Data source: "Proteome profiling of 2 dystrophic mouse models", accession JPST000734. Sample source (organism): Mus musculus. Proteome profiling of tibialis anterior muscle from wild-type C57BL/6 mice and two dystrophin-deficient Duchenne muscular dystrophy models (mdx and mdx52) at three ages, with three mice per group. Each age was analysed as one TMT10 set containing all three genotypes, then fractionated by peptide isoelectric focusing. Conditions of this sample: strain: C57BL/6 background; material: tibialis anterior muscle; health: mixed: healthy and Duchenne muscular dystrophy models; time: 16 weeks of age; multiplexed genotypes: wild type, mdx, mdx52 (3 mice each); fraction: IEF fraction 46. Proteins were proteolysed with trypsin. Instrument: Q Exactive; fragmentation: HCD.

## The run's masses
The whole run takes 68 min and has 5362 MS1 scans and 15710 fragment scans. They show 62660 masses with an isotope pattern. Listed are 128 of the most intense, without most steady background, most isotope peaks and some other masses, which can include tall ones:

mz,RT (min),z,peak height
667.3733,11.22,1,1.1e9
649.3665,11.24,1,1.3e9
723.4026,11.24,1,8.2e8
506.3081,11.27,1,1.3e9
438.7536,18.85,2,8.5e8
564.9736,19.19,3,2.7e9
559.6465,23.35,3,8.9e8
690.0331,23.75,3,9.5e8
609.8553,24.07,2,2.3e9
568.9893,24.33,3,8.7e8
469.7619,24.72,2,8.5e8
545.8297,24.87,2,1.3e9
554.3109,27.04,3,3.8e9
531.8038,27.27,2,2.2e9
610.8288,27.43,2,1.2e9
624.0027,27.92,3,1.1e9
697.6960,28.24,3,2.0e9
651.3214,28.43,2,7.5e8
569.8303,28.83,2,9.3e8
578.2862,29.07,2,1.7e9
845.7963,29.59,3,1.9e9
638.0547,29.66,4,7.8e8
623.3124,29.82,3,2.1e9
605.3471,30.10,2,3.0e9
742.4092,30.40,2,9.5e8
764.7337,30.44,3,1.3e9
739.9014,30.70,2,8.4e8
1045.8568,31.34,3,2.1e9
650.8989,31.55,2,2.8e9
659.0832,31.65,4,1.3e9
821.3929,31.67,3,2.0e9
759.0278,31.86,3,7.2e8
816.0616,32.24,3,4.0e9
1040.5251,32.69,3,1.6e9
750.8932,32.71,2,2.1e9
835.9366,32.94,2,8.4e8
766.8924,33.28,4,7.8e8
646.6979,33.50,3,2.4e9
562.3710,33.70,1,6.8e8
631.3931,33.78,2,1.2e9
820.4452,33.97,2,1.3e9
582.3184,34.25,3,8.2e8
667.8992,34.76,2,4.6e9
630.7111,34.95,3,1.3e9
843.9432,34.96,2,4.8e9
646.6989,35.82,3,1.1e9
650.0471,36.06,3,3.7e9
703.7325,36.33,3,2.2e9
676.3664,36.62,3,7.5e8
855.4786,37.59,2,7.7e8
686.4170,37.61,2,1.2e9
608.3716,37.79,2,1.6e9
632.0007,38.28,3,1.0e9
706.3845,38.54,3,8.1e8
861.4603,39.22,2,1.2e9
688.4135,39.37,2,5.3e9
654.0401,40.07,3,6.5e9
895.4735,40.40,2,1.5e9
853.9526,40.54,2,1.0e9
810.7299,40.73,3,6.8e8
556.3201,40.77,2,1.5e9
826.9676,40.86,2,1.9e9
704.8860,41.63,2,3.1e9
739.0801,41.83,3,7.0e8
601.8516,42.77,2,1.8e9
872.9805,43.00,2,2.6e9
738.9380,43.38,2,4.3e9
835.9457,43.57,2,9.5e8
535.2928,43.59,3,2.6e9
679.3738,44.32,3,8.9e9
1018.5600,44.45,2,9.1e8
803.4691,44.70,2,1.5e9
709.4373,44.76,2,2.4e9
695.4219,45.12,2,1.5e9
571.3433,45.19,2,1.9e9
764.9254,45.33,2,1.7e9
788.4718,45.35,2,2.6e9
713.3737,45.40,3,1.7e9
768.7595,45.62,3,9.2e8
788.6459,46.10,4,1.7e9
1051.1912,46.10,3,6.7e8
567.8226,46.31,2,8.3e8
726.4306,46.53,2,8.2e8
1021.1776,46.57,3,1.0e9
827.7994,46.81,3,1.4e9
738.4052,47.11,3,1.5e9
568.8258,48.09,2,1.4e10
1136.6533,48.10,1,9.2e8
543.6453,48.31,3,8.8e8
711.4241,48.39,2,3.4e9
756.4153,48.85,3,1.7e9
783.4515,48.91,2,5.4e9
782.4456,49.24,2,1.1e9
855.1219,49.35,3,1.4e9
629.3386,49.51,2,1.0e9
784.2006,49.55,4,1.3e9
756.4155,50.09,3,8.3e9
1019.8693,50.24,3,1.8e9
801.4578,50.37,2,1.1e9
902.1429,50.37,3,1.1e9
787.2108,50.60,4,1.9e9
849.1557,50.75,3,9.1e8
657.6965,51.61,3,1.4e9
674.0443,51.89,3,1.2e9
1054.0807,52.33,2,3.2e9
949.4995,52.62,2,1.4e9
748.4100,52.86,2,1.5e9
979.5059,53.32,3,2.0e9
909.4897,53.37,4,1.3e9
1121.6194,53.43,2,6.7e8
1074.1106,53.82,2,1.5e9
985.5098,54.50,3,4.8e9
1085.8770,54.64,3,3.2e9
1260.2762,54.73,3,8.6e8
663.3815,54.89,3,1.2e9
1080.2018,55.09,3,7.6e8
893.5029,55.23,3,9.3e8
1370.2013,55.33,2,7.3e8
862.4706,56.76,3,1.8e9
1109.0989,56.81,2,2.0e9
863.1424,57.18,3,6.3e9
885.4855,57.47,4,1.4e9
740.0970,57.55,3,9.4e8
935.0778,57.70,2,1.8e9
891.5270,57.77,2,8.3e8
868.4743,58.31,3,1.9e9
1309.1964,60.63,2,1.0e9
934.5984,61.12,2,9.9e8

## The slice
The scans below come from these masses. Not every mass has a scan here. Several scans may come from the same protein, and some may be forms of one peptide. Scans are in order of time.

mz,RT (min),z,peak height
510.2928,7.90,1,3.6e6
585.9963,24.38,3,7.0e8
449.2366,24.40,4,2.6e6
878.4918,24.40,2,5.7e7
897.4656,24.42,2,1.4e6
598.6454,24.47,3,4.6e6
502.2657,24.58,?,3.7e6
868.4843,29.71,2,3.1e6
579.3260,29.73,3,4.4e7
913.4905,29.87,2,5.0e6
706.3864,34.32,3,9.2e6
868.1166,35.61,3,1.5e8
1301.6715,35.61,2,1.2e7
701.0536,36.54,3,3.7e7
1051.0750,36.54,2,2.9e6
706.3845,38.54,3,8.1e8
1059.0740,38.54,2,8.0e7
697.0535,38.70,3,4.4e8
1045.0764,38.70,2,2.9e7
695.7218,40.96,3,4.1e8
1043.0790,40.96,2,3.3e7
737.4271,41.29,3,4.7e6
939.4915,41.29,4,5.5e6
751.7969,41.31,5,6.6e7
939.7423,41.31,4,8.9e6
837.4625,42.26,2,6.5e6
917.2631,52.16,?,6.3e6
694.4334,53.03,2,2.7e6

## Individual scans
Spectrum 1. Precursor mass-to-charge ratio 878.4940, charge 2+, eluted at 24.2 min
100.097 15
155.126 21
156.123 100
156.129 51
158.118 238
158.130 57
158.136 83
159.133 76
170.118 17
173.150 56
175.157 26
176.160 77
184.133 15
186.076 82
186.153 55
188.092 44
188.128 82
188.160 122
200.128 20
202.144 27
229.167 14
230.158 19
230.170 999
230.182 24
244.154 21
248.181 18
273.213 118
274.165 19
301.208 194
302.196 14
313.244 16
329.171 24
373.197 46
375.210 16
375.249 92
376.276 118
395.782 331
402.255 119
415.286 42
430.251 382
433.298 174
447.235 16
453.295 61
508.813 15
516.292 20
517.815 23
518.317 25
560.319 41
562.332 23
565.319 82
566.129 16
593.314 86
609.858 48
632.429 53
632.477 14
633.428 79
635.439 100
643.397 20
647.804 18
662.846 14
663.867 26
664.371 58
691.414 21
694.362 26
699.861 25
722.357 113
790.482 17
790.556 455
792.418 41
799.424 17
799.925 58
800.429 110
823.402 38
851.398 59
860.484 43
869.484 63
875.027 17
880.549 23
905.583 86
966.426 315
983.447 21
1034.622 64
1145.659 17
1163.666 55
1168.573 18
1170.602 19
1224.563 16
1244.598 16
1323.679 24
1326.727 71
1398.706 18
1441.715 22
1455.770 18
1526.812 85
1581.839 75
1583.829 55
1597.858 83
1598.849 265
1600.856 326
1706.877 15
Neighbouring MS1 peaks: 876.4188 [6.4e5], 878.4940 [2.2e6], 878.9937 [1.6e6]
Labelled peaks: y1+ 376.276 | y2+ 433.298 | y3+ 790.556 | y4+ 905.583 | y4++ 453.295 | y5+ 1034.622 | y5++ 517.815 | y6+ 1163.666 | y7+ 1326.727 | y7++ 663.867 | y8+ 1455.770 | b1+ 301.208 | b2+ 430.251 | b3+ 593.314 | b4+ 722.357 | b5+ 851.398 | b6+ 966.426 | b7+ 1323.679 | y2-H2O+ 415.286 | y5-H2O++ 508.813 | y6-H2O+ 1145.659 | a1+ 273.213 | a2+ 402.255 | a3+ 565.319 | a4+ 694.362 | a5+ 823.402 | precursor-H2O++ 869.484 | tag ion 230.170 | y5++ 13C 518.317
Candidate peptides: {"[TMT6plex]-AEYEEDK[TMT6plex]GK[TMT6plex]": "secure, 99%"}
Protein: Nebulin (Neb, A0A571BF58)

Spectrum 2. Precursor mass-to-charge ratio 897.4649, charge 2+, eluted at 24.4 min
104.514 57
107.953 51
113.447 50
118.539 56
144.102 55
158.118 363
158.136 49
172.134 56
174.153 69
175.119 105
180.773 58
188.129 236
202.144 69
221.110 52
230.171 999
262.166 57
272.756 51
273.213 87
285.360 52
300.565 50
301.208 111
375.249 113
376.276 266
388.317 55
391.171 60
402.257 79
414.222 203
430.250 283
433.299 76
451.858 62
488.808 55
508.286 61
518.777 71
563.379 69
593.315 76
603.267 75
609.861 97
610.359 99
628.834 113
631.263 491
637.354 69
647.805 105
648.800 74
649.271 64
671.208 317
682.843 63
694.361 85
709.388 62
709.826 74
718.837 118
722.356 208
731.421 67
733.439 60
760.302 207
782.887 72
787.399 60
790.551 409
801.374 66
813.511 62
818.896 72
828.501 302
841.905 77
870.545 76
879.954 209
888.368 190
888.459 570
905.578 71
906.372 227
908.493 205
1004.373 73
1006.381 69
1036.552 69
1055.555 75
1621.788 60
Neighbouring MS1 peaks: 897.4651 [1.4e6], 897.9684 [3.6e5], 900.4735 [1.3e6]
Against scan 1, the neutral mass is about 37.94 Da heavier. The peaks in common include scan 1's b1+, b2+, b3+, b4+, y1+, y2+, y3+ and y4+. Shifted by that mass, divided by the ion's charge: scan 1's b6+ to 1004.373, y7++ to 682.843.
Labelled peaks: y1+ 376.276 | y2+ 433.299 | y3+ 790.551 | y4+ 905.578 | y7++ 682.843 | b1+ 301.208 | b2+ 430.250 | b3+ 593.315 | b4+ 722.356 | b6+ 1004.373 | b8++ 709.826 | y5-NH3+ 1055.555 | a1+ 273.213 | a2+ 402.257 | a4+ 694.361 | precursor-H2O++ 888.459 | tag ion 230.171
Candidate peptides: {"[TMT6plex]-AEYEEDK[TMT6plex]GK[TMT6plex], carrying a calcium ion in place of two protons (+37.947 Da) at an undetermined site": "probable, 90%"}
Protein: Nebulin (Neb, A0A571BF58)

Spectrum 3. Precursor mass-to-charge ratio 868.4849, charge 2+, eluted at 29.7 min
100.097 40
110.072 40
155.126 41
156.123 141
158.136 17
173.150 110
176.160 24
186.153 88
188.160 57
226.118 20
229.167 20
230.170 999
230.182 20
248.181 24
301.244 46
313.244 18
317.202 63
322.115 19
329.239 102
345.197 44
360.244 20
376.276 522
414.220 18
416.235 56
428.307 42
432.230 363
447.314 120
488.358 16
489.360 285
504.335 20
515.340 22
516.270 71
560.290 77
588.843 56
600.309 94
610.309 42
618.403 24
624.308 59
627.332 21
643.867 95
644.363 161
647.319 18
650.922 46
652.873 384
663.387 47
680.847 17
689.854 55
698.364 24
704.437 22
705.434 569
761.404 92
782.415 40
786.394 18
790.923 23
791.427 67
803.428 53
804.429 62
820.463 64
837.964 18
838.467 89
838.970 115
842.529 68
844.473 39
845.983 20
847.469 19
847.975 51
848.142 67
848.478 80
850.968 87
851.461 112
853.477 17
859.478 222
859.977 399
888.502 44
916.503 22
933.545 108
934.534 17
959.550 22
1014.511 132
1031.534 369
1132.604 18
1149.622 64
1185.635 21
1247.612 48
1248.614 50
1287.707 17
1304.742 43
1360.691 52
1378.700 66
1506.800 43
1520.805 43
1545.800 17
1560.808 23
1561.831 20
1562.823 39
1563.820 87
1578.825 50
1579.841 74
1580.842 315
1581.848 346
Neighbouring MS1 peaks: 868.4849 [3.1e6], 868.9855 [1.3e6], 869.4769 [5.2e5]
Labelled peaks: y1+ 376.276 | y2+ 489.360 | y3+ 618.403 | y4+ 705.434 | y5+ 820.463 | y6+ 933.545 | y8++ 588.843 | y9+ 1304.742 | y9++ 652.873 | b1+ 317.202 | b2+ 432.230 | b3+ 560.290 | b4+ 647.319 | b5+ 803.428 | b6+ 916.503 | b7+ 1031.534 | b7++ 516.270 | b9+ 1247.612 | b9++ 624.308 | b10+ 1360.691 | b10++ 680.847 | y9-NH3+ 1287.707 | y9-H2O++ 643.867 | y9-NH3++ 644.363 | b2-H2O+ 414.220 | b5-NH3+ 786.394 | b7-NH3+ 1014.511 | precursor-H2O++ 859.478 | precursor-NH3++ 859.977 | tag ion 230.170 | b9+ 13C 1248.614
Candidate peptides: {"[TMT6plex]-SDQSRLDSELK[TMT6plex]": "secure, 99%"}
Protein: Keratin, type II cytoskeletal 1 (KRT1, P04264, Homo sapiens) (or a close relative), a common contaminant

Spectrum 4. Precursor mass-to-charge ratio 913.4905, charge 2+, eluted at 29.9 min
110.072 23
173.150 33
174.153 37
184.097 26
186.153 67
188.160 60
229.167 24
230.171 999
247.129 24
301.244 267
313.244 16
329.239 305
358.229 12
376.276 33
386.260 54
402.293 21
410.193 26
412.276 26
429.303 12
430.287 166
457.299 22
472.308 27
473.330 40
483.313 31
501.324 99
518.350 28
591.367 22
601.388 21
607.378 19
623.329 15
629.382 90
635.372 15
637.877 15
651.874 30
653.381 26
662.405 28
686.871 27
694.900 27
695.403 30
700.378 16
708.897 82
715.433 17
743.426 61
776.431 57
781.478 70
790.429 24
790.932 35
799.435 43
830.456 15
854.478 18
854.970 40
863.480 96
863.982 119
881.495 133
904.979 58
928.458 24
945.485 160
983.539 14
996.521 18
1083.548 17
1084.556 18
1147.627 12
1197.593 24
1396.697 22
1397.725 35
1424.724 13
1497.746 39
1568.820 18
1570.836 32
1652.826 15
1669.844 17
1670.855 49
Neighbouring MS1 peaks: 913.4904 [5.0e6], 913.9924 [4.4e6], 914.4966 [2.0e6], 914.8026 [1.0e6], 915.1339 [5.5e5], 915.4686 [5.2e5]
Labelled peaks: y1+ 376.276 | y3+ 653.381 | y4+ 881.495 | y5+ 996.521 | y6+ 1083.548 | y7+ 1197.593 | y9+ 1396.697 | y10+ 1497.746 | b1+ 329.239 | b2+ 430.287 | b3+ 501.324 | b4+ 629.382 | b5+ 743.426 | b6+ 830.456 | b7+ 945.485 | y3-H2O+ 635.372 | y4-H2O+ 863.480 | b2-H2O+ 412.276 | b3-H2O+ 483.313 | b7-NH3+ 928.458 | a1+ 301.244 | a2+ 402.293 | a3+ 473.330 | a4+ 601.388 | a5+ 715.433 | precursor-NH3++ 904.979 | tag ion 230.171 | y6+ 13C 1084.556
Candidate peptides: {"[TMT6plex]-VTAQNSDK[Succinyl]NYK[TMT6plex]": "probable, 90%"}
Protein: Nebulin (Neb, A0A571BF58)

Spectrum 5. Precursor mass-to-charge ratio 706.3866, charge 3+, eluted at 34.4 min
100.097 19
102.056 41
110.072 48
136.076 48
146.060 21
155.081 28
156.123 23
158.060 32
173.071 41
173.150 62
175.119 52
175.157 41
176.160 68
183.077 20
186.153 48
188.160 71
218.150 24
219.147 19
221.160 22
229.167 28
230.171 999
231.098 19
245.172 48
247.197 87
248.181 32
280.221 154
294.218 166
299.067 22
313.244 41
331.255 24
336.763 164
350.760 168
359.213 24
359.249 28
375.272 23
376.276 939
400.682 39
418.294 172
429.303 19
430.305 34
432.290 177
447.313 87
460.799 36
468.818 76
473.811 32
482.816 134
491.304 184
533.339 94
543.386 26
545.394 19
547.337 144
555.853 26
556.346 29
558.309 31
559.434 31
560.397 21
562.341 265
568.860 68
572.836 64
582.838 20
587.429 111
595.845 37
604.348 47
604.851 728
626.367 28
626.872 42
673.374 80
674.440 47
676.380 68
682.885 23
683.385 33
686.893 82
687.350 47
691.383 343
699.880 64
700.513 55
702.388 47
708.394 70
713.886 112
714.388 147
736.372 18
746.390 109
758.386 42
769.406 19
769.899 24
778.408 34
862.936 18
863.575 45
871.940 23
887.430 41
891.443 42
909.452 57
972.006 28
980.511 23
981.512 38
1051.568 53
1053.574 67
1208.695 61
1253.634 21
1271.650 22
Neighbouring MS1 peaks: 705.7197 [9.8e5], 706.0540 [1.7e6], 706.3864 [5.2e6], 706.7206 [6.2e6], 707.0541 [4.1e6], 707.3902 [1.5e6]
Labelled peaks: y1+ 376.276 | y2+ 491.304 | y3+ 562.341 | y4+ 691.383 | y5+ 909.452 | b1+ 587.429 | b1++ 294.218 | b2+ 700.513 | b2++ 350.760 | b3+ 863.575 | b3++ 432.290 | b4++ 482.816 | b5++ 547.337 | b6+ 1208.695 | b6++ 604.851 | b7++ 713.886 | b8++ 778.408 | y1-NH3+ 359.249 | y4-H2O+ 673.374 | y5-H2O+ 891.443 | b4-H2O++ 473.811 | b6-H2O++ 595.845 | b8-H2O++ 769.406 | b8-NH3++ 769.899 | a1+ 559.434 | internal TE 231.098 | Imm-E 102.056 | Imm-Y 136.076 | tag ion 230.171 | b7++ 13C 714.388
Candidate peptides: {"[TMT6plex]-K[TMT6plex]LYTEDW[Dioxidation]EADK[TMT6plex]": "probable, 90%"}
Protein: Nebulin (Neb, A0A571BF58)

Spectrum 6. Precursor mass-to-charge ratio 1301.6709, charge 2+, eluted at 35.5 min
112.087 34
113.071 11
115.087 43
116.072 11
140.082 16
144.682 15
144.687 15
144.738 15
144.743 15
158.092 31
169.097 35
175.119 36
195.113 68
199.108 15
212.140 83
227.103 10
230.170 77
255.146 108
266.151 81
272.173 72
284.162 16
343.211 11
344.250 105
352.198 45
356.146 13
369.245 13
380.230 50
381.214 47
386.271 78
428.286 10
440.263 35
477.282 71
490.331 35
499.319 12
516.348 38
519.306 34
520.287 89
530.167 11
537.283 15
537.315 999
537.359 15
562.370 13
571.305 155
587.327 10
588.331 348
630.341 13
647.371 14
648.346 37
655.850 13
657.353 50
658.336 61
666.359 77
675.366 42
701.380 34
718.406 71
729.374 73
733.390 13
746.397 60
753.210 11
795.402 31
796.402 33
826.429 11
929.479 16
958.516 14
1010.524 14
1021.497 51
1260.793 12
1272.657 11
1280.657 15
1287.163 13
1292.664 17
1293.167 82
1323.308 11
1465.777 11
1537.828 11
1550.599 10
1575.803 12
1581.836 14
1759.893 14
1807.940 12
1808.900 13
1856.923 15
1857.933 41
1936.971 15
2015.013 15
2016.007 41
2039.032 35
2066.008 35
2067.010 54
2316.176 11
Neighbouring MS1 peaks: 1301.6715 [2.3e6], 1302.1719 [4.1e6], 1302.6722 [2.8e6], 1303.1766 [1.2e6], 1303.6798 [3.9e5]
Labelled peaks: y1+ 175.119 | y2+ 272.173 | y3+ 343.211 | y4+ 440.263 | y5+ 537.315 | y6+ 666.359 | y7+ 795.402 | y9+ 1021.497 | y15+ 1575.803 | y17+ 1759.893 | y20+ 2015.013 | b1+ 386.271 | b3+ 588.331 | b4+ 675.366 | b5+ 746.397 | b11++ 655.850 | b14+ 1581.836 | b16+ 1807.940 | b17+ 1936.971 | y1-NH3+ 158.092 | y2-NH3+ 255.146 | y5-NH3+ 520.287 | y6-H2O+ 648.346 | b3-NH3+ 571.305 | b4-H2O+ 657.353 | b4-NH3+ 658.336 | b5-NH3+ 729.374 | b6-NH3+ 826.429 | a4+ 647.371 | a5+ 718.406 | precursor-NH3++ 1293.167 | internal AP 169.097 | internal PP 195.113 | internal PE-CO 199.108 | internal PE 227.103 | internal APP 266.151 | internal SPV 284.162 | internal PEE 356.146 | internal PSPV 381.214 | Imm-R-NH3 112.087 | tag ion 230.170
Candidate peptides: {"[TMT6plex]-RSDSAPPSPVSATVPEEEPPAPR": "secure, 99%"}
Protein: Junctophilin-2 (Jph2, Q9ET78)

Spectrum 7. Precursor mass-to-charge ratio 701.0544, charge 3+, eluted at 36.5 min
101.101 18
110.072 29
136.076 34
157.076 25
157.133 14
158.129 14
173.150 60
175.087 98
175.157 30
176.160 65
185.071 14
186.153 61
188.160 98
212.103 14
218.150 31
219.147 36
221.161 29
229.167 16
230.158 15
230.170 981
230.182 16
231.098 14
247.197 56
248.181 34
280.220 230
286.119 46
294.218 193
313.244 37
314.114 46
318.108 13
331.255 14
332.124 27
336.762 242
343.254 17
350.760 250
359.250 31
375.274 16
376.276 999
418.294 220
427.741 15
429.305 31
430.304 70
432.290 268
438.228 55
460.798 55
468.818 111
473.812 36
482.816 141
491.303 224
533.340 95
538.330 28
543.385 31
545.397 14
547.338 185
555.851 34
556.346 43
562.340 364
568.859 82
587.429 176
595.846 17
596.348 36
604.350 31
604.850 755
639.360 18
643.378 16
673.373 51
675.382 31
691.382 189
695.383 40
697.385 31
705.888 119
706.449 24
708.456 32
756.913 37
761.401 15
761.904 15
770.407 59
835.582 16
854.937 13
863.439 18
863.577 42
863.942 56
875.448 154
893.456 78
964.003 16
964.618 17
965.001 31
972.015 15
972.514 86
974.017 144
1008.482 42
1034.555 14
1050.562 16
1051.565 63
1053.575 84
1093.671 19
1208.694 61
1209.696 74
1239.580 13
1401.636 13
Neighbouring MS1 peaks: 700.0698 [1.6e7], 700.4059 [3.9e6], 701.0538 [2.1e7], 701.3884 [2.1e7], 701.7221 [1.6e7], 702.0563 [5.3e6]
Relative to scan 5, this peptide measures about 16.00 Da lighter. The peaks in common include that scan's b4++, b5++, b6+, b6++, y1+, y2+, y3+ and y4+. Moved by the same mass, divided by the ion's charge: scan 5's b7++ to 705.888, b8++ to 770.407, y5+ to 893.456.
Labelled peaks: y1+ 376.276 | y2+ 491.303 | y3+ 562.340 | y4+ 691.382 | y5+ 893.456 | y6+ 1008.482 | y9+ 1401.636 | b1+ 587.429 | b1++ 294.218 | b2++ 350.760 | b3+ 863.577 | b3++ 432.290 | b4+ 964.618 | b4++ 482.816 | b5+ 1093.671 | b5++ 547.338 | b6+ 1208.694 | b6++ 604.850 | b7++ 705.888 | b8++ 770.407 | b10++ 863.439 | y1-NH3+ 359.250 | y4-H2O+ 673.373 | y5-H2O+ 875.448 | y5-H2O++ 438.228 | b4-H2O++ 473.812 | b5-H2O++ 538.330 | b6-H2O++ 595.846 | b8-H2O++ 761.401 | a3+ 835.582 | precursor-NH3+++ 695.383 | internal TE 231.098 | internal W[Oxidation]E-H2O 314.114 | internal DW[Oxidation] 318.108 | internal W[Oxidation]E 332.124 | Imm-Y 136.076 | tag ion 230.170 | b8-H2O++ 13C 761.904 | b6+ 13C 1209.696
Candidate peptides: {"[TMT6plex]-K[TMT6plex]LYTEDW[Oxidation]EADK[TMT6plex]": "probable, 90%"}
Protein: Nebulin (Neb, A0A571BF58)

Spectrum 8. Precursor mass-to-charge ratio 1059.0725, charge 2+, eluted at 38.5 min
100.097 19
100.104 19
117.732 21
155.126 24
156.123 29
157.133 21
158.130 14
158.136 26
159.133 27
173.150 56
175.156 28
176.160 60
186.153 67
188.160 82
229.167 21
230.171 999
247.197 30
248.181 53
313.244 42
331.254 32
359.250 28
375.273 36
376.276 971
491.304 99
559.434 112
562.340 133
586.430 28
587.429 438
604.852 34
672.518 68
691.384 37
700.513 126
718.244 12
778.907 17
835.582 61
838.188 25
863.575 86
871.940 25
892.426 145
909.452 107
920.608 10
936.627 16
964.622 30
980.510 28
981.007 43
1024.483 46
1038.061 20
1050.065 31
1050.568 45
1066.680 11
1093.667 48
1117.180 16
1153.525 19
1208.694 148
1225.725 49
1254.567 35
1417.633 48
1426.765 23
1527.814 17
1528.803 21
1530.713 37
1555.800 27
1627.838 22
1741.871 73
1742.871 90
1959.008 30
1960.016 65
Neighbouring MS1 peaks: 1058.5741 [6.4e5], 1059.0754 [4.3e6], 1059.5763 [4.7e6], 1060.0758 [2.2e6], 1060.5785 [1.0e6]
Same neutral mass as scan 5, in a different charge state, but 4 min later. Shared peaks include that scan's b3+, b6+, b6++, y1+, y2+, y3+, y4+ and y5+.
Labelled peaks: y1+ 376.276 | y2+ 491.304 | y3+ 562.340 | y4+ 691.384 | y5+ 909.452 | y6+ 1024.483 | y7+ 1153.525 | y8+ 1254.567 | y9+ 1417.633 | y10+ 1530.713 | b1+ 587.429 | b2+ 700.513 | b3+ 863.575 | b4+ 964.622 | b5+ 1093.667 | b6+ 1208.694 | b6++ 604.852 | b7+ 1426.765 | b8+ 1555.800 | b10+ 1741.871 | y1-NH3+ 359.250 | y5-NH3+ 892.426 | a1+ 559.434 | a2+ 672.518 | a3+ 835.582 | a4+ 936.627 | a8+ 1527.814 | precursor-H2O++ 1050.065 | precursor-NH3++ 1050.568 | tag ion 230.171 | b10+ 13C 1742.871
Candidate peptides: {"[TMT6plex]-K[TMT6plex]LYTEDW[Dioxidation]EADK[TMT6plex]": "probable, 90%"}
Protein: Nebulin (Neb, A0A571BF58)

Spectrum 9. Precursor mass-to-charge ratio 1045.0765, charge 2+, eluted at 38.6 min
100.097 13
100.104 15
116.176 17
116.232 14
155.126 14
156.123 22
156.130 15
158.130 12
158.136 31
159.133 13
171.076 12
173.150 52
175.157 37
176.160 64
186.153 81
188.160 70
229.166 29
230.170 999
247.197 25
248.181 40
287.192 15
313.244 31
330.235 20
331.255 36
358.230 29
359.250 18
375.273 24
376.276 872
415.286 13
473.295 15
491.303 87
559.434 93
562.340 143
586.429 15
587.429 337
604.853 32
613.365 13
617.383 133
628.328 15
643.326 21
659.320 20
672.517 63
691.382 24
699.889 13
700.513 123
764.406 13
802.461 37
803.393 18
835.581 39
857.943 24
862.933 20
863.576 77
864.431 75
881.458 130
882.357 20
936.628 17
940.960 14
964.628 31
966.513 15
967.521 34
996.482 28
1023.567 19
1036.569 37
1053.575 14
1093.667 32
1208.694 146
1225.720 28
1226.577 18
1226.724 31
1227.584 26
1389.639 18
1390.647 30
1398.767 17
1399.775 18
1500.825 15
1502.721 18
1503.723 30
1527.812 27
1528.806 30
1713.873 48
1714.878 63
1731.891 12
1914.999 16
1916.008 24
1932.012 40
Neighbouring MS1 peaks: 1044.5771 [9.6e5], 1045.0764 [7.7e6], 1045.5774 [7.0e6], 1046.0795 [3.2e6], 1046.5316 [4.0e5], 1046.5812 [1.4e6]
Compared with scan 7, this peptide measures about 12.00 Da lighter. Recurring here: scan 7's b4+, b5+, b6+, b6++, y1+, y2+, y3+ and y4+. Moved by the same mass, divided by the ion's charge: that scan's b7++ to 699.889, b8++ to 764.406, y5+ to 881.458, y6+ to 996.482, y9+ to 1389.639.
Labelled peaks: y1+ 376.276 | y2+ 491.303 | y3+ 562.340 | y4+ 691.382 | y5+ 881.458 | y6+ 996.482 | y8+ 1226.577 | y9+ 1389.639 | y10+ 1502.721 | b1+ 587.429 | b2+ 700.513 | b3+ 863.576 | b4+ 964.628 | b5+ 1093.667 | b6+ 1208.694 | b6++ 604.853 | b7+ 1398.767 | b7++ 699.889 | b8+ 1527.812 | b8++ 764.406 | b10+ 1713.873 | y1-NH3+ 359.250 | y2-H2O+ 473.295 | y5-NH3+ 864.431 | a1+ 559.434 | a2+ 672.517 | a3+ 835.581 | a4+ 936.628 | precursor-NH3++ 1036.569 | tag ion 230.170 | y8+ 13C 1227.584 | y9+ 13C 1390.647 | b7+ 13C 1399.775 | y10+ 13C 1503.723 | b8+ 13C 1528.806 | b10+ 13C 1714.878
Candidate peptides: {"[TMT6plex]-K[TMT6plex]LYTEDW[Trp->Kynurenin]EADK[TMT6plex]": "probable, 90%"}
Protein: Nebulin (Neb, A0A571BF58)

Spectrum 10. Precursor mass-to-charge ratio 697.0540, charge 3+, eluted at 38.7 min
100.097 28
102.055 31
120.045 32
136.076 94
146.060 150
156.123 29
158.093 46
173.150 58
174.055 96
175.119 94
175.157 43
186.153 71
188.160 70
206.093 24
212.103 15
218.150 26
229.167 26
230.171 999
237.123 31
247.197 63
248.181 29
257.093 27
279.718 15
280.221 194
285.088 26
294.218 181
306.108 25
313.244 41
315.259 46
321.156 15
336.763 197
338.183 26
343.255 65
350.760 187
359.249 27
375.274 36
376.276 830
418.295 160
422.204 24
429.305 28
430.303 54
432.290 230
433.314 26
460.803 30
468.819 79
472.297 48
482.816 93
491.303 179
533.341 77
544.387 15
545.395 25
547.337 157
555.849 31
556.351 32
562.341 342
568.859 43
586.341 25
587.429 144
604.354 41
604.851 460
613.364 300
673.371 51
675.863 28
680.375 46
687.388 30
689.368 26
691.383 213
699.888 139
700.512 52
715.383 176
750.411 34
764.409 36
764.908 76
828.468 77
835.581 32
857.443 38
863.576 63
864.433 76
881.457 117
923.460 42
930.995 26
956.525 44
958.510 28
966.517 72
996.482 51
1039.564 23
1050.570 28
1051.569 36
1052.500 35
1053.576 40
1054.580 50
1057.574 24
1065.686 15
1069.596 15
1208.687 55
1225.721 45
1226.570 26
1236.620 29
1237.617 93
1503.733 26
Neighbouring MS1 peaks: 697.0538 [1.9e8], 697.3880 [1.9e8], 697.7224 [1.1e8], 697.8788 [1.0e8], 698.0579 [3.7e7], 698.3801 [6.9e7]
Same neutral mass as scan 9, in a different charge state and at about the same time. The peaks in common include that scan's b8++, y1+, y2+, y3+, y4+, y5+, y6+ and y8+.
Labelled peaks: y1+ 376.276 | y2+ 491.303 | y3+ 562.341 | y4+ 691.383 | y5+ 881.457 | y6+ 996.482 | y8+ 1226.570 | b1+ 587.429 | b1++ 294.218 | b2+ 700.512 | b2++ 350.760 | b3+ 863.576 | b3++ 432.290 | b4++ 482.816 | b5++ 547.337 | b6+ 1208.687 | b6++ 604.851 | b7++ 699.888 | b8++ 764.409 | b10++ 857.443 | y1-NH3+ 359.249 | y4-H2O+ 673.371 | y5-NH3+ 864.433 | a3+ 835.581 | internal DW[Trp->Kynurenin] 306.108 | Imm-E 102.055 | Imm-Y 136.076 | tag ion 230.171
Candidate peptides: {"[TMT6plex]-K[TMT6plex]LYTEDW[Trp->Kynurenin]EADK[TMT6plex]": "probable, 90%"}
Protein: Nebulin (Neb, A0A571BF58)

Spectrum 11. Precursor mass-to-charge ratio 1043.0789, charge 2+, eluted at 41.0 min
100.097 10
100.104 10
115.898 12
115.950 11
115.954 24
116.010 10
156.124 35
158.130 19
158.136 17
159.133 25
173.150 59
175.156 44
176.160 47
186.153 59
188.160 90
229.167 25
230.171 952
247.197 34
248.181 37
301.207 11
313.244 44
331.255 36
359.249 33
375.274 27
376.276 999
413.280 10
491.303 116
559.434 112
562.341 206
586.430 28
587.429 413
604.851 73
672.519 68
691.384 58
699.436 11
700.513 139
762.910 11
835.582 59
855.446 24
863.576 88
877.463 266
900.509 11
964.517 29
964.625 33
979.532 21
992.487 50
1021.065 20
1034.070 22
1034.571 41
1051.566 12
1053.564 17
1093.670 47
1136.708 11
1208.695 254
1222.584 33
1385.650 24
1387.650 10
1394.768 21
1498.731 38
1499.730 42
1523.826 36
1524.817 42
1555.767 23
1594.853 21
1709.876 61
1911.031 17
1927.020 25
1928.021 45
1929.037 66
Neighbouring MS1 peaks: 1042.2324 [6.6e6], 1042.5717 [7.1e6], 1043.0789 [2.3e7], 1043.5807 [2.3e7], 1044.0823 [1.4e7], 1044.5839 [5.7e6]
Against scan 9, this peptide measures about 4.00 Da lighter. Shared peaks include scan 9's b4+, b5+, b6+, b6++, y1+, y2+, y3+ and y4+. Moved by the same mass: that scan's b7+ to 1394.768, b8+ to 1523.826, b10+ to 1709.876, y5+ to 877.463, y6+ to 992.487.
Labelled peaks: y1+ 376.276 | y2+ 491.303 | y3+ 562.341 | y4+ 691.384 | y5+ 877.463 | y6+ 992.487 | y8+ 1222.584 | y9+ 1385.650 | y10+ 1498.731 | b1+ 587.429 | b2+ 700.513 | b3+ 863.576 | b4+ 964.625 | b5+ 1093.670 | b6+ 1208.695 | b6++ 604.851 | b7+ 1394.768 | b8+ 1523.826 | b9+ 1594.853 | b10+ 1709.876 | b10++ 855.446 | y1-NH3+ 359.249 | a1+ 559.434 | a2+ 672.519 | a3+ 835.582 | precursor-H2O++ 1034.070 | precursor-NH3++ 1034.571 | tag ion 230.171 | y10+ 13C 1499.730 | b8+ 13C 1524.817
Candidate peptides: {"[TMT6plex]-K[TMT6plex]LYTEDWEADK[TMT6plex]": "secure, 99%"}
Protein: Nebulin (Neb, A0A571BF58)

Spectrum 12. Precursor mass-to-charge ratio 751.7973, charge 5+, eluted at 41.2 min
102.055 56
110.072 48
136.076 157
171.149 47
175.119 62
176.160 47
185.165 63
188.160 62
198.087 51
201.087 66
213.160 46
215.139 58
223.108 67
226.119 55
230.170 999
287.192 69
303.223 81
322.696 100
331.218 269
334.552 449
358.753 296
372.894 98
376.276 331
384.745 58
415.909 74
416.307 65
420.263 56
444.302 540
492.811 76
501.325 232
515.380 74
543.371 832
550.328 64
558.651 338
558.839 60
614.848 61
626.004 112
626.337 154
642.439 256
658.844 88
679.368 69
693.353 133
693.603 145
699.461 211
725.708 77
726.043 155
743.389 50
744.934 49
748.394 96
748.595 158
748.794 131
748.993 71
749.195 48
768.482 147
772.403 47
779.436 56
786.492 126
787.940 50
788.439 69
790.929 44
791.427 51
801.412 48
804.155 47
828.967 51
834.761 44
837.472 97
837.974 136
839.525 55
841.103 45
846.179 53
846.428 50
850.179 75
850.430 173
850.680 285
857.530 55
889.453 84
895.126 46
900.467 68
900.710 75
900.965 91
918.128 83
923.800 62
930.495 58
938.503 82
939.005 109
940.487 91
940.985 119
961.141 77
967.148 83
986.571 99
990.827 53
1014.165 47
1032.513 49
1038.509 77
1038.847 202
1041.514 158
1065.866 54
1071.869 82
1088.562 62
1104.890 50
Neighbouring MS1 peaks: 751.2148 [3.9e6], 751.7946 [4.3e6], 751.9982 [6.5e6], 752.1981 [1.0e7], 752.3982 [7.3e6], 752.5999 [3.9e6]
Labelled peaks: y1+ 376.276 | y4++ 358.753 | y6++ 501.325 | y6+++ 334.552 | y7++ 558.839 | y7+++ 372.894 | y8+++ 415.909 | y11++ 787.940 | y12++ 837.472 | y12+++ 558.651 | y14++ 938.503 | y14+++ 626.004 | y16+++ 693.353 | y17+++ 725.708 | y22+++ 923.800 | y26+++ 1038.509 | b1+ 331.218 | b2+ 444.302 | b3+ 543.371 | b4+ 642.439 | b5+ 699.461 | b6+ 786.492 | b7+ 857.530 | b8+ 986.571 | b13++ 790.929 | b16++ 940.487 | b18++ 1041.514 | y6-NH3++ 492.811 | y7-NH3++ 550.328 | y8-NH3++ 614.848 | y9-NH3++ 679.368 | y12-NH3++ 828.967 | b6-H2O+ 768.482 | b7-H2O+ 839.525 | b18-H2O++ 1032.513 | a1+ 303.223 | a2+ 416.307 | a3+ 515.380 | precursor-NH3^5 748.394 | internal LV-CO 185.165 | internal AE 201.087 | internal LV 213.160 | Imm-E 102.055 | Imm-Y 136.076 | tag ion 230.170 | y14+++ 13C 626.337 | y17+++ 13C 726.043 | precursor-NH3^5 13C 748.595 | precursor-NH3^5 13C2 748.794 | precursor-NH3^5 13C3 748.993 | y11++ 13C 788.439 | b13++ 13C 791.427 | y12++ 13C 837.974 | y14++ 13C 939.005 | b16++ 13C 940.985 | y26+++ 13C 1038.847
Candidate peptides: {"[TMT6plex]-TLVVGSAESYTSRPSDSDVSLEEDREALRK[TMT6plex]": "secure, 99%"}
Protein: Voltage-dependent L-type calcium channel subunit beta-1 (Cacnb1, A2A542)

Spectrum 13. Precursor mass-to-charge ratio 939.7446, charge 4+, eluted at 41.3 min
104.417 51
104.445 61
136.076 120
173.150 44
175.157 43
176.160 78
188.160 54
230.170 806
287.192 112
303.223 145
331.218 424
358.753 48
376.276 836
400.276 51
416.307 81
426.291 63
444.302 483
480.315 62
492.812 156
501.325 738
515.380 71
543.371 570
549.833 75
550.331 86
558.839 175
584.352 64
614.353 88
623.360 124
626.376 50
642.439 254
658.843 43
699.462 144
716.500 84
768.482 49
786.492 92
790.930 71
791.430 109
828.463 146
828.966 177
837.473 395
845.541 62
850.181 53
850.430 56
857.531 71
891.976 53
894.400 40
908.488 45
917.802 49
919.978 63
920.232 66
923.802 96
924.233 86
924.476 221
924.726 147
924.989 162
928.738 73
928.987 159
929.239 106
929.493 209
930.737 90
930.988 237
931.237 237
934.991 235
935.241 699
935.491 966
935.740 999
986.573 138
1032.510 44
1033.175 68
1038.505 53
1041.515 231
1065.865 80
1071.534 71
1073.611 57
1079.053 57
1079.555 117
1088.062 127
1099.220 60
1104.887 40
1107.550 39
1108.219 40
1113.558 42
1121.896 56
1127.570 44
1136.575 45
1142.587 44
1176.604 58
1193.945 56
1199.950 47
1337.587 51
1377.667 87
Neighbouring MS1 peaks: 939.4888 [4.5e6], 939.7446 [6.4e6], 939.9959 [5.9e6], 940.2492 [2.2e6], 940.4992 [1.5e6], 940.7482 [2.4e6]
Labelled peaks: y1+ 376.276 | y4+ 716.500 | y4++ 358.753 | y5+ 845.541 | y6++ 501.325 | y7++ 558.839 | y8++ 623.360 | y12++ 837.473 | y17++ 1088.062 | y22+++ 923.802 | y26+++ 1038.505 | y27+++ 1071.534 | b1+ 331.218 | b2+ 444.302 | b3+ 543.371 | b4+ 642.439 | b5+ 699.462 | b6+ 786.492 | b7+ 857.531 | b8+ 986.573 | b9+ 1073.611 | b13++ 790.930 | b18++ 1041.515 | b24++ 1377.667 | y6-NH3++ 492.812 | y7-H2O++ 549.833 | y7-NH3++ 550.331 | y8-H2O++ 614.353 | y12-H2O++ 828.463 | y12-NH3++ 828.966 | y14-H2O++ 929.493 | y17-H2O++ 1079.053 | y17-NH3++ 1079.555 | b2-H2O+ 426.291 | b6-H2O+ 768.482 | b18-H2O++ 1032.510 | a1+ 303.223 | a2+ 416.307 | a3+ 515.380 | precursor-H2O++++ 934.991 | precursor-NH3++++ 935.241 | Imm-Y 136.076 | tag ion 230.170 | b13++ 13C 791.430 | precursor-NH3++++ 13C 935.491 | precursor-NH3++++ 13C2 935.740
Candidate peptides: {"[TMT6plex]-TLVVGSAESYTSRPSDSDVSLEEDREALRK[TMT6plex] isolated at M+1": "secure, 99%"}
Protein: Voltage-dependent L-type calcium channel subunit beta-1 (Cacnb1, A2A542)

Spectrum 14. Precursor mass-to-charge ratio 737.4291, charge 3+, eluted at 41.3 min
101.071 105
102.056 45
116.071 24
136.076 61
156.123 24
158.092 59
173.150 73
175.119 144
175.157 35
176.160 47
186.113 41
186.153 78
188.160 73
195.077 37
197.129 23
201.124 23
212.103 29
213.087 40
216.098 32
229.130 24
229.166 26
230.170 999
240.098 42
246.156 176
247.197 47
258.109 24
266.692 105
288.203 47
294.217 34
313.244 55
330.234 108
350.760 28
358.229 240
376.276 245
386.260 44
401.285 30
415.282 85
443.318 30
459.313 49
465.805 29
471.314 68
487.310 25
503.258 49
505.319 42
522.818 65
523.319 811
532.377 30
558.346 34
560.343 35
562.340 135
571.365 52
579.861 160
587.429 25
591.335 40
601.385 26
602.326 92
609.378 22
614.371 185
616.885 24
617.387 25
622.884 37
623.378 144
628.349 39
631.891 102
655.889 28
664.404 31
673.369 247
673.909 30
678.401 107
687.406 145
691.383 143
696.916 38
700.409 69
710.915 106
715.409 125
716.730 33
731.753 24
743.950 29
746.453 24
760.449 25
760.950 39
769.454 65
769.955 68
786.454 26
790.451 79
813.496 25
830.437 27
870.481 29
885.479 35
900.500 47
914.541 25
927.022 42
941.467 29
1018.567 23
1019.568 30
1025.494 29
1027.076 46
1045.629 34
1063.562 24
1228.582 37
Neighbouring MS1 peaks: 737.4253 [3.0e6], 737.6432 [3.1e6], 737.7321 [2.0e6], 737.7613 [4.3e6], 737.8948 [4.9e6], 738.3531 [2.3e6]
Labelled peaks: y1+ 376.276 | y2+ 505.319 | y3+ 562.340 | y4+ 691.383 | y5+ 790.451 | y7++ 655.889 | y9++ 769.454 | y11++ 870.481 | y12++ 927.022 | b1+ 358.229 | b2+ 471.314 | b3+ 558.346 | b4+ 673.369 | b5+ 786.454 | b6+ 900.500 | b7+ 1063.562 | b8++ 710.915 | b9++ 760.449 | y2-H2O+ 487.310 | a1+ 330.234 | a2+ 443.318 | precursor-NH3+++ 731.753 | Imm-Q 101.071 | Imm-E 102.056 | Imm-Y 136.076 | tag ion 230.170 | b9++ 13C 760.950 | y9++ 13C 769.955
Candidate peptides: {"[TMT6plex]-QLSDLNYK[TMT6plex]VEGEK[TMT6plex]": "secure, 99%"}
Protein: Nebulin (Neb, A0A571BF58)

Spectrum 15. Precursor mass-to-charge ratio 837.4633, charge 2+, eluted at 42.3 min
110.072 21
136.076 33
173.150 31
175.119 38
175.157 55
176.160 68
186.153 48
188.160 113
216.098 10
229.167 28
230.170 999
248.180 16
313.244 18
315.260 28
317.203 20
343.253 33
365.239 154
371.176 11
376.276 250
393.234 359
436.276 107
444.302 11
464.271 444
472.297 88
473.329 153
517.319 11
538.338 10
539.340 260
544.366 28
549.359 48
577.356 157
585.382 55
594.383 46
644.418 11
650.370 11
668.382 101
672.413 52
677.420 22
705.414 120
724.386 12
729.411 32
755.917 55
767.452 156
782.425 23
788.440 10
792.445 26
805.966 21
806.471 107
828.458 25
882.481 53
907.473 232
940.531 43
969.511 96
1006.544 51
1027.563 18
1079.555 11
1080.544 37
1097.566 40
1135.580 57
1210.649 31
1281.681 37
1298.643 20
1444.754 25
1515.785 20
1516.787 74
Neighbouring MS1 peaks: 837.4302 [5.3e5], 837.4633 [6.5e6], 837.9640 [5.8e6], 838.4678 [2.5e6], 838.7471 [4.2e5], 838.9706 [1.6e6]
Labelled peaks: y1+ 376.276 | y2+ 539.340 | y3+ 668.382 | y4+ 767.452 | y5+ 882.481 | y6+ 969.511 | y7+ 1097.566 | y8+ 1210.649 | y9+ 1281.681 | b1+ 393.234 | b2+ 464.271 | b3+ 577.356 | b4+ 705.414 | b5+ 792.445 | b6+ 907.473 | b7+ 1006.544 | b8+ 1135.580 | b9+ 1298.643 | y3-H2O+ 650.370 | y7-H2O+ 1079.555 | y7-NH3+ 1080.544 | a1+ 365.239 | a2+ 436.276 | a3+ 549.359 | a4+ 677.420 | precursor-H2O++ 828.458 | internal QS 216.098 | Imm-Y 136.076 | tag ion 230.170
Candidate peptides: {"[TMT6plex]-YALQSDVEYK[TMT6plex]": "secure, 99%"}
Protein: Nebulin (Neb, A0A571BF58)

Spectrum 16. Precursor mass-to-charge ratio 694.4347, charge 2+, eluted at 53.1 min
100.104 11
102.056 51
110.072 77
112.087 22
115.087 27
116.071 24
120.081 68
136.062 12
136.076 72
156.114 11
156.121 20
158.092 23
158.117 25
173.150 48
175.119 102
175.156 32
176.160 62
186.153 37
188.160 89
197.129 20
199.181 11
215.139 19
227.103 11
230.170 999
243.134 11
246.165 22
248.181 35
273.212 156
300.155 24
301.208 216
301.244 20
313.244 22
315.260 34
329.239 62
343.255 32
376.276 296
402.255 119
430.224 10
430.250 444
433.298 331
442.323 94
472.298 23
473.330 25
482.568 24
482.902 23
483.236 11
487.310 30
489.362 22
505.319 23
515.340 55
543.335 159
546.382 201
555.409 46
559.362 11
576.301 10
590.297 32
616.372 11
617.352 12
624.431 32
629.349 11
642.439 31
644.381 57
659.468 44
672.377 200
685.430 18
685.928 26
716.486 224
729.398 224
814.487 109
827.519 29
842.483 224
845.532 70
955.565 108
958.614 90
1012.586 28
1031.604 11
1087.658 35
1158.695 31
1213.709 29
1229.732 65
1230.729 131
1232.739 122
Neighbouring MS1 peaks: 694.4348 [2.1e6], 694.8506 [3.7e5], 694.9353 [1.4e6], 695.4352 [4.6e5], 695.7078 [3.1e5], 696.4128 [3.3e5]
Labelled peaks: y1+ 376.276 | y2+ 433.298 | y3+ 546.382 | y4+ 659.468 | y5+ 716.486 | y6+ 845.532 | y7+ 958.614 | y8+ 1087.658 | b1+ 301.208 | b2+ 430.250 | b3+ 543.335 | b4+ 672.377 | b5+ 729.398 | b6+ 842.483 | b7+ 955.565 | b8+ 1012.586 | y4-NH3+ 642.439 | y6-H2O+ 827.519 | a1+ 273.212 | a2+ 402.255 | a3+ 515.340 | a4+ 644.381 | a6+ 814.487 | precursor-H2O++ 685.430 | internal EL-CO 215.139 | internal EL 243.134 | internal LEG 300.155 | Imm-E 102.056 | tag ion 230.170 | precursor-H2O++ 13C 685.928
Candidate peptides: {"[TMT6plex]-AELEGLLGK[TMT6plex]": "secure, 99%"}
Protein: NAD(P)H pyrophosphatase NUDT13, mitochondrial (Nudt13, Q8JZU0)

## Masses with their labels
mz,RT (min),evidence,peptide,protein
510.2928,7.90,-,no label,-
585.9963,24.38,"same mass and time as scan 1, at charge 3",[TMT6plex]-AEYEEDK[TMT6plex]GK[TMT6plex],Neb
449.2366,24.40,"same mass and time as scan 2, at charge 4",[TMT6plex]-AEYEEDK[TMT6plex]GK[TMT6plex] with a calcium ion in place of two protons (+37.947 Da); the site is not settled,Neb
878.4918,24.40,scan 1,[TMT6plex]-AEYEEDK[TMT6plex]GK[TMT6plex],Neb
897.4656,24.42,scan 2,[TMT6plex]-AEYEEDK[TMT6plex]GK[TMT6plex] with a calcium ion in place of two protons (+37.947 Da) (unlocalised),Neb
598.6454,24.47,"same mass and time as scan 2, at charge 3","[TMT6plex]-AEYEEDK[TMT6plex]GK[TMT6plex] plus a calcium ion in place of two protons (+37.947 Da), site not determined",Neb
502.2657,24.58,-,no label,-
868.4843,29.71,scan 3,[TMT6plex]-SDQSRLDSELK[TMT6plex],"KRT1 of Homo sapiens (or a close relative), a contaminant"
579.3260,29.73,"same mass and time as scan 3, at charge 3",[TMT6plex]-SDQSRLDSELK[TMT6plex],"KRT1 of Homo sapiens (or a close relative), a contaminant"
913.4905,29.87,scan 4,[TMT6plex]-VTAQNSDK[Succinyl]NYK[TMT6plex],Neb
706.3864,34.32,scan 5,[TMT6plex]-K[TMT6plex]LYTEDW[Dioxidation]EADK[TMT6plex],Neb
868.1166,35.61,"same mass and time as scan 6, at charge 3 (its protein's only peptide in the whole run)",[TMT6plex]-RSDSAPPSPVSATVPEEEPPAPR,Jph2 (rests on one peptide)
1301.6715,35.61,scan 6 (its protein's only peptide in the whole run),[TMT6plex]-RSDSAPPSPVSATVPEEEPPAPR,Jph2 (rests on one peptide)
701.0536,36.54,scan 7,[TMT6plex]-K[TMT6plex]LYTEDW[Oxidation]EADK[TMT6plex],Neb
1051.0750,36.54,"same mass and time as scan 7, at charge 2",[TMT6plex]-K[TMT6plex]LYTEDW[Oxidation]EADK[TMT6plex],Neb
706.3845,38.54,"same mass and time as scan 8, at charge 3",[TMT6plex]-K[TMT6plex]LYTEDW[Dioxidation]EADK[TMT6plex],Neb
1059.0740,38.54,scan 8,[TMT6plex]-K[TMT6plex]LYTEDW[Dioxidation]EADK[TMT6plex],Neb
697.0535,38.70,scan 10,[TMT6plex]-K[TMT6plex]LYTEDW[Trp->Kynurenin]EADK[TMT6plex],Neb
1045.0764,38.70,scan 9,[TMT6plex]-K[TMT6plex]LYTEDW[Trp->Kynurenin]EADK[TMT6plex],Neb
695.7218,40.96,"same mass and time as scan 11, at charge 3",[TMT6plex]-K[TMT6plex]LYTEDWEADK[TMT6plex],Neb
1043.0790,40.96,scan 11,[TMT6plex]-K[TMT6plex]LYTEDWEADK[TMT6plex],Neb
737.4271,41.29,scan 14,[TMT6plex]-QLSDLNYK[TMT6plex]VEGEK[TMT6plex],Neb
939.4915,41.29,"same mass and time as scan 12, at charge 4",[TMT6plex]-TLVVGSAESYTSRPSDSDVSLEEDREALRK[TMT6plex],Cacnb1
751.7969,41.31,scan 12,[TMT6plex]-TLVVGSAESYTSRPSDSDVSLEEDREALRK[TMT6plex],Cacnb1
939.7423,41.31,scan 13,[TMT6plex]-TLVVGSAESYTSRPSDSDVSLEEDREALRK[TMT6plex] isolated at M+1,Cacnb1
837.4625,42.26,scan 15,[TMT6plex]-YALQSDVEYK[TMT6plex],Neb
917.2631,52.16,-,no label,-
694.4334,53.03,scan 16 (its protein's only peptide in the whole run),[TMT6plex]-AELEGLLGK[TMT6plex],Nudt13 (rests on one peptide)

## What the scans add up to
- Scans 1, 2, 4, 5, 7, 8, 9, 10, 11, 14 and 15: 5 peptides of Nebulin (Neb, A0A571BF58). These scans cover residues 200-210, 444-454, 702-710, 935-944 and 1494-1506 of its 7523 residues.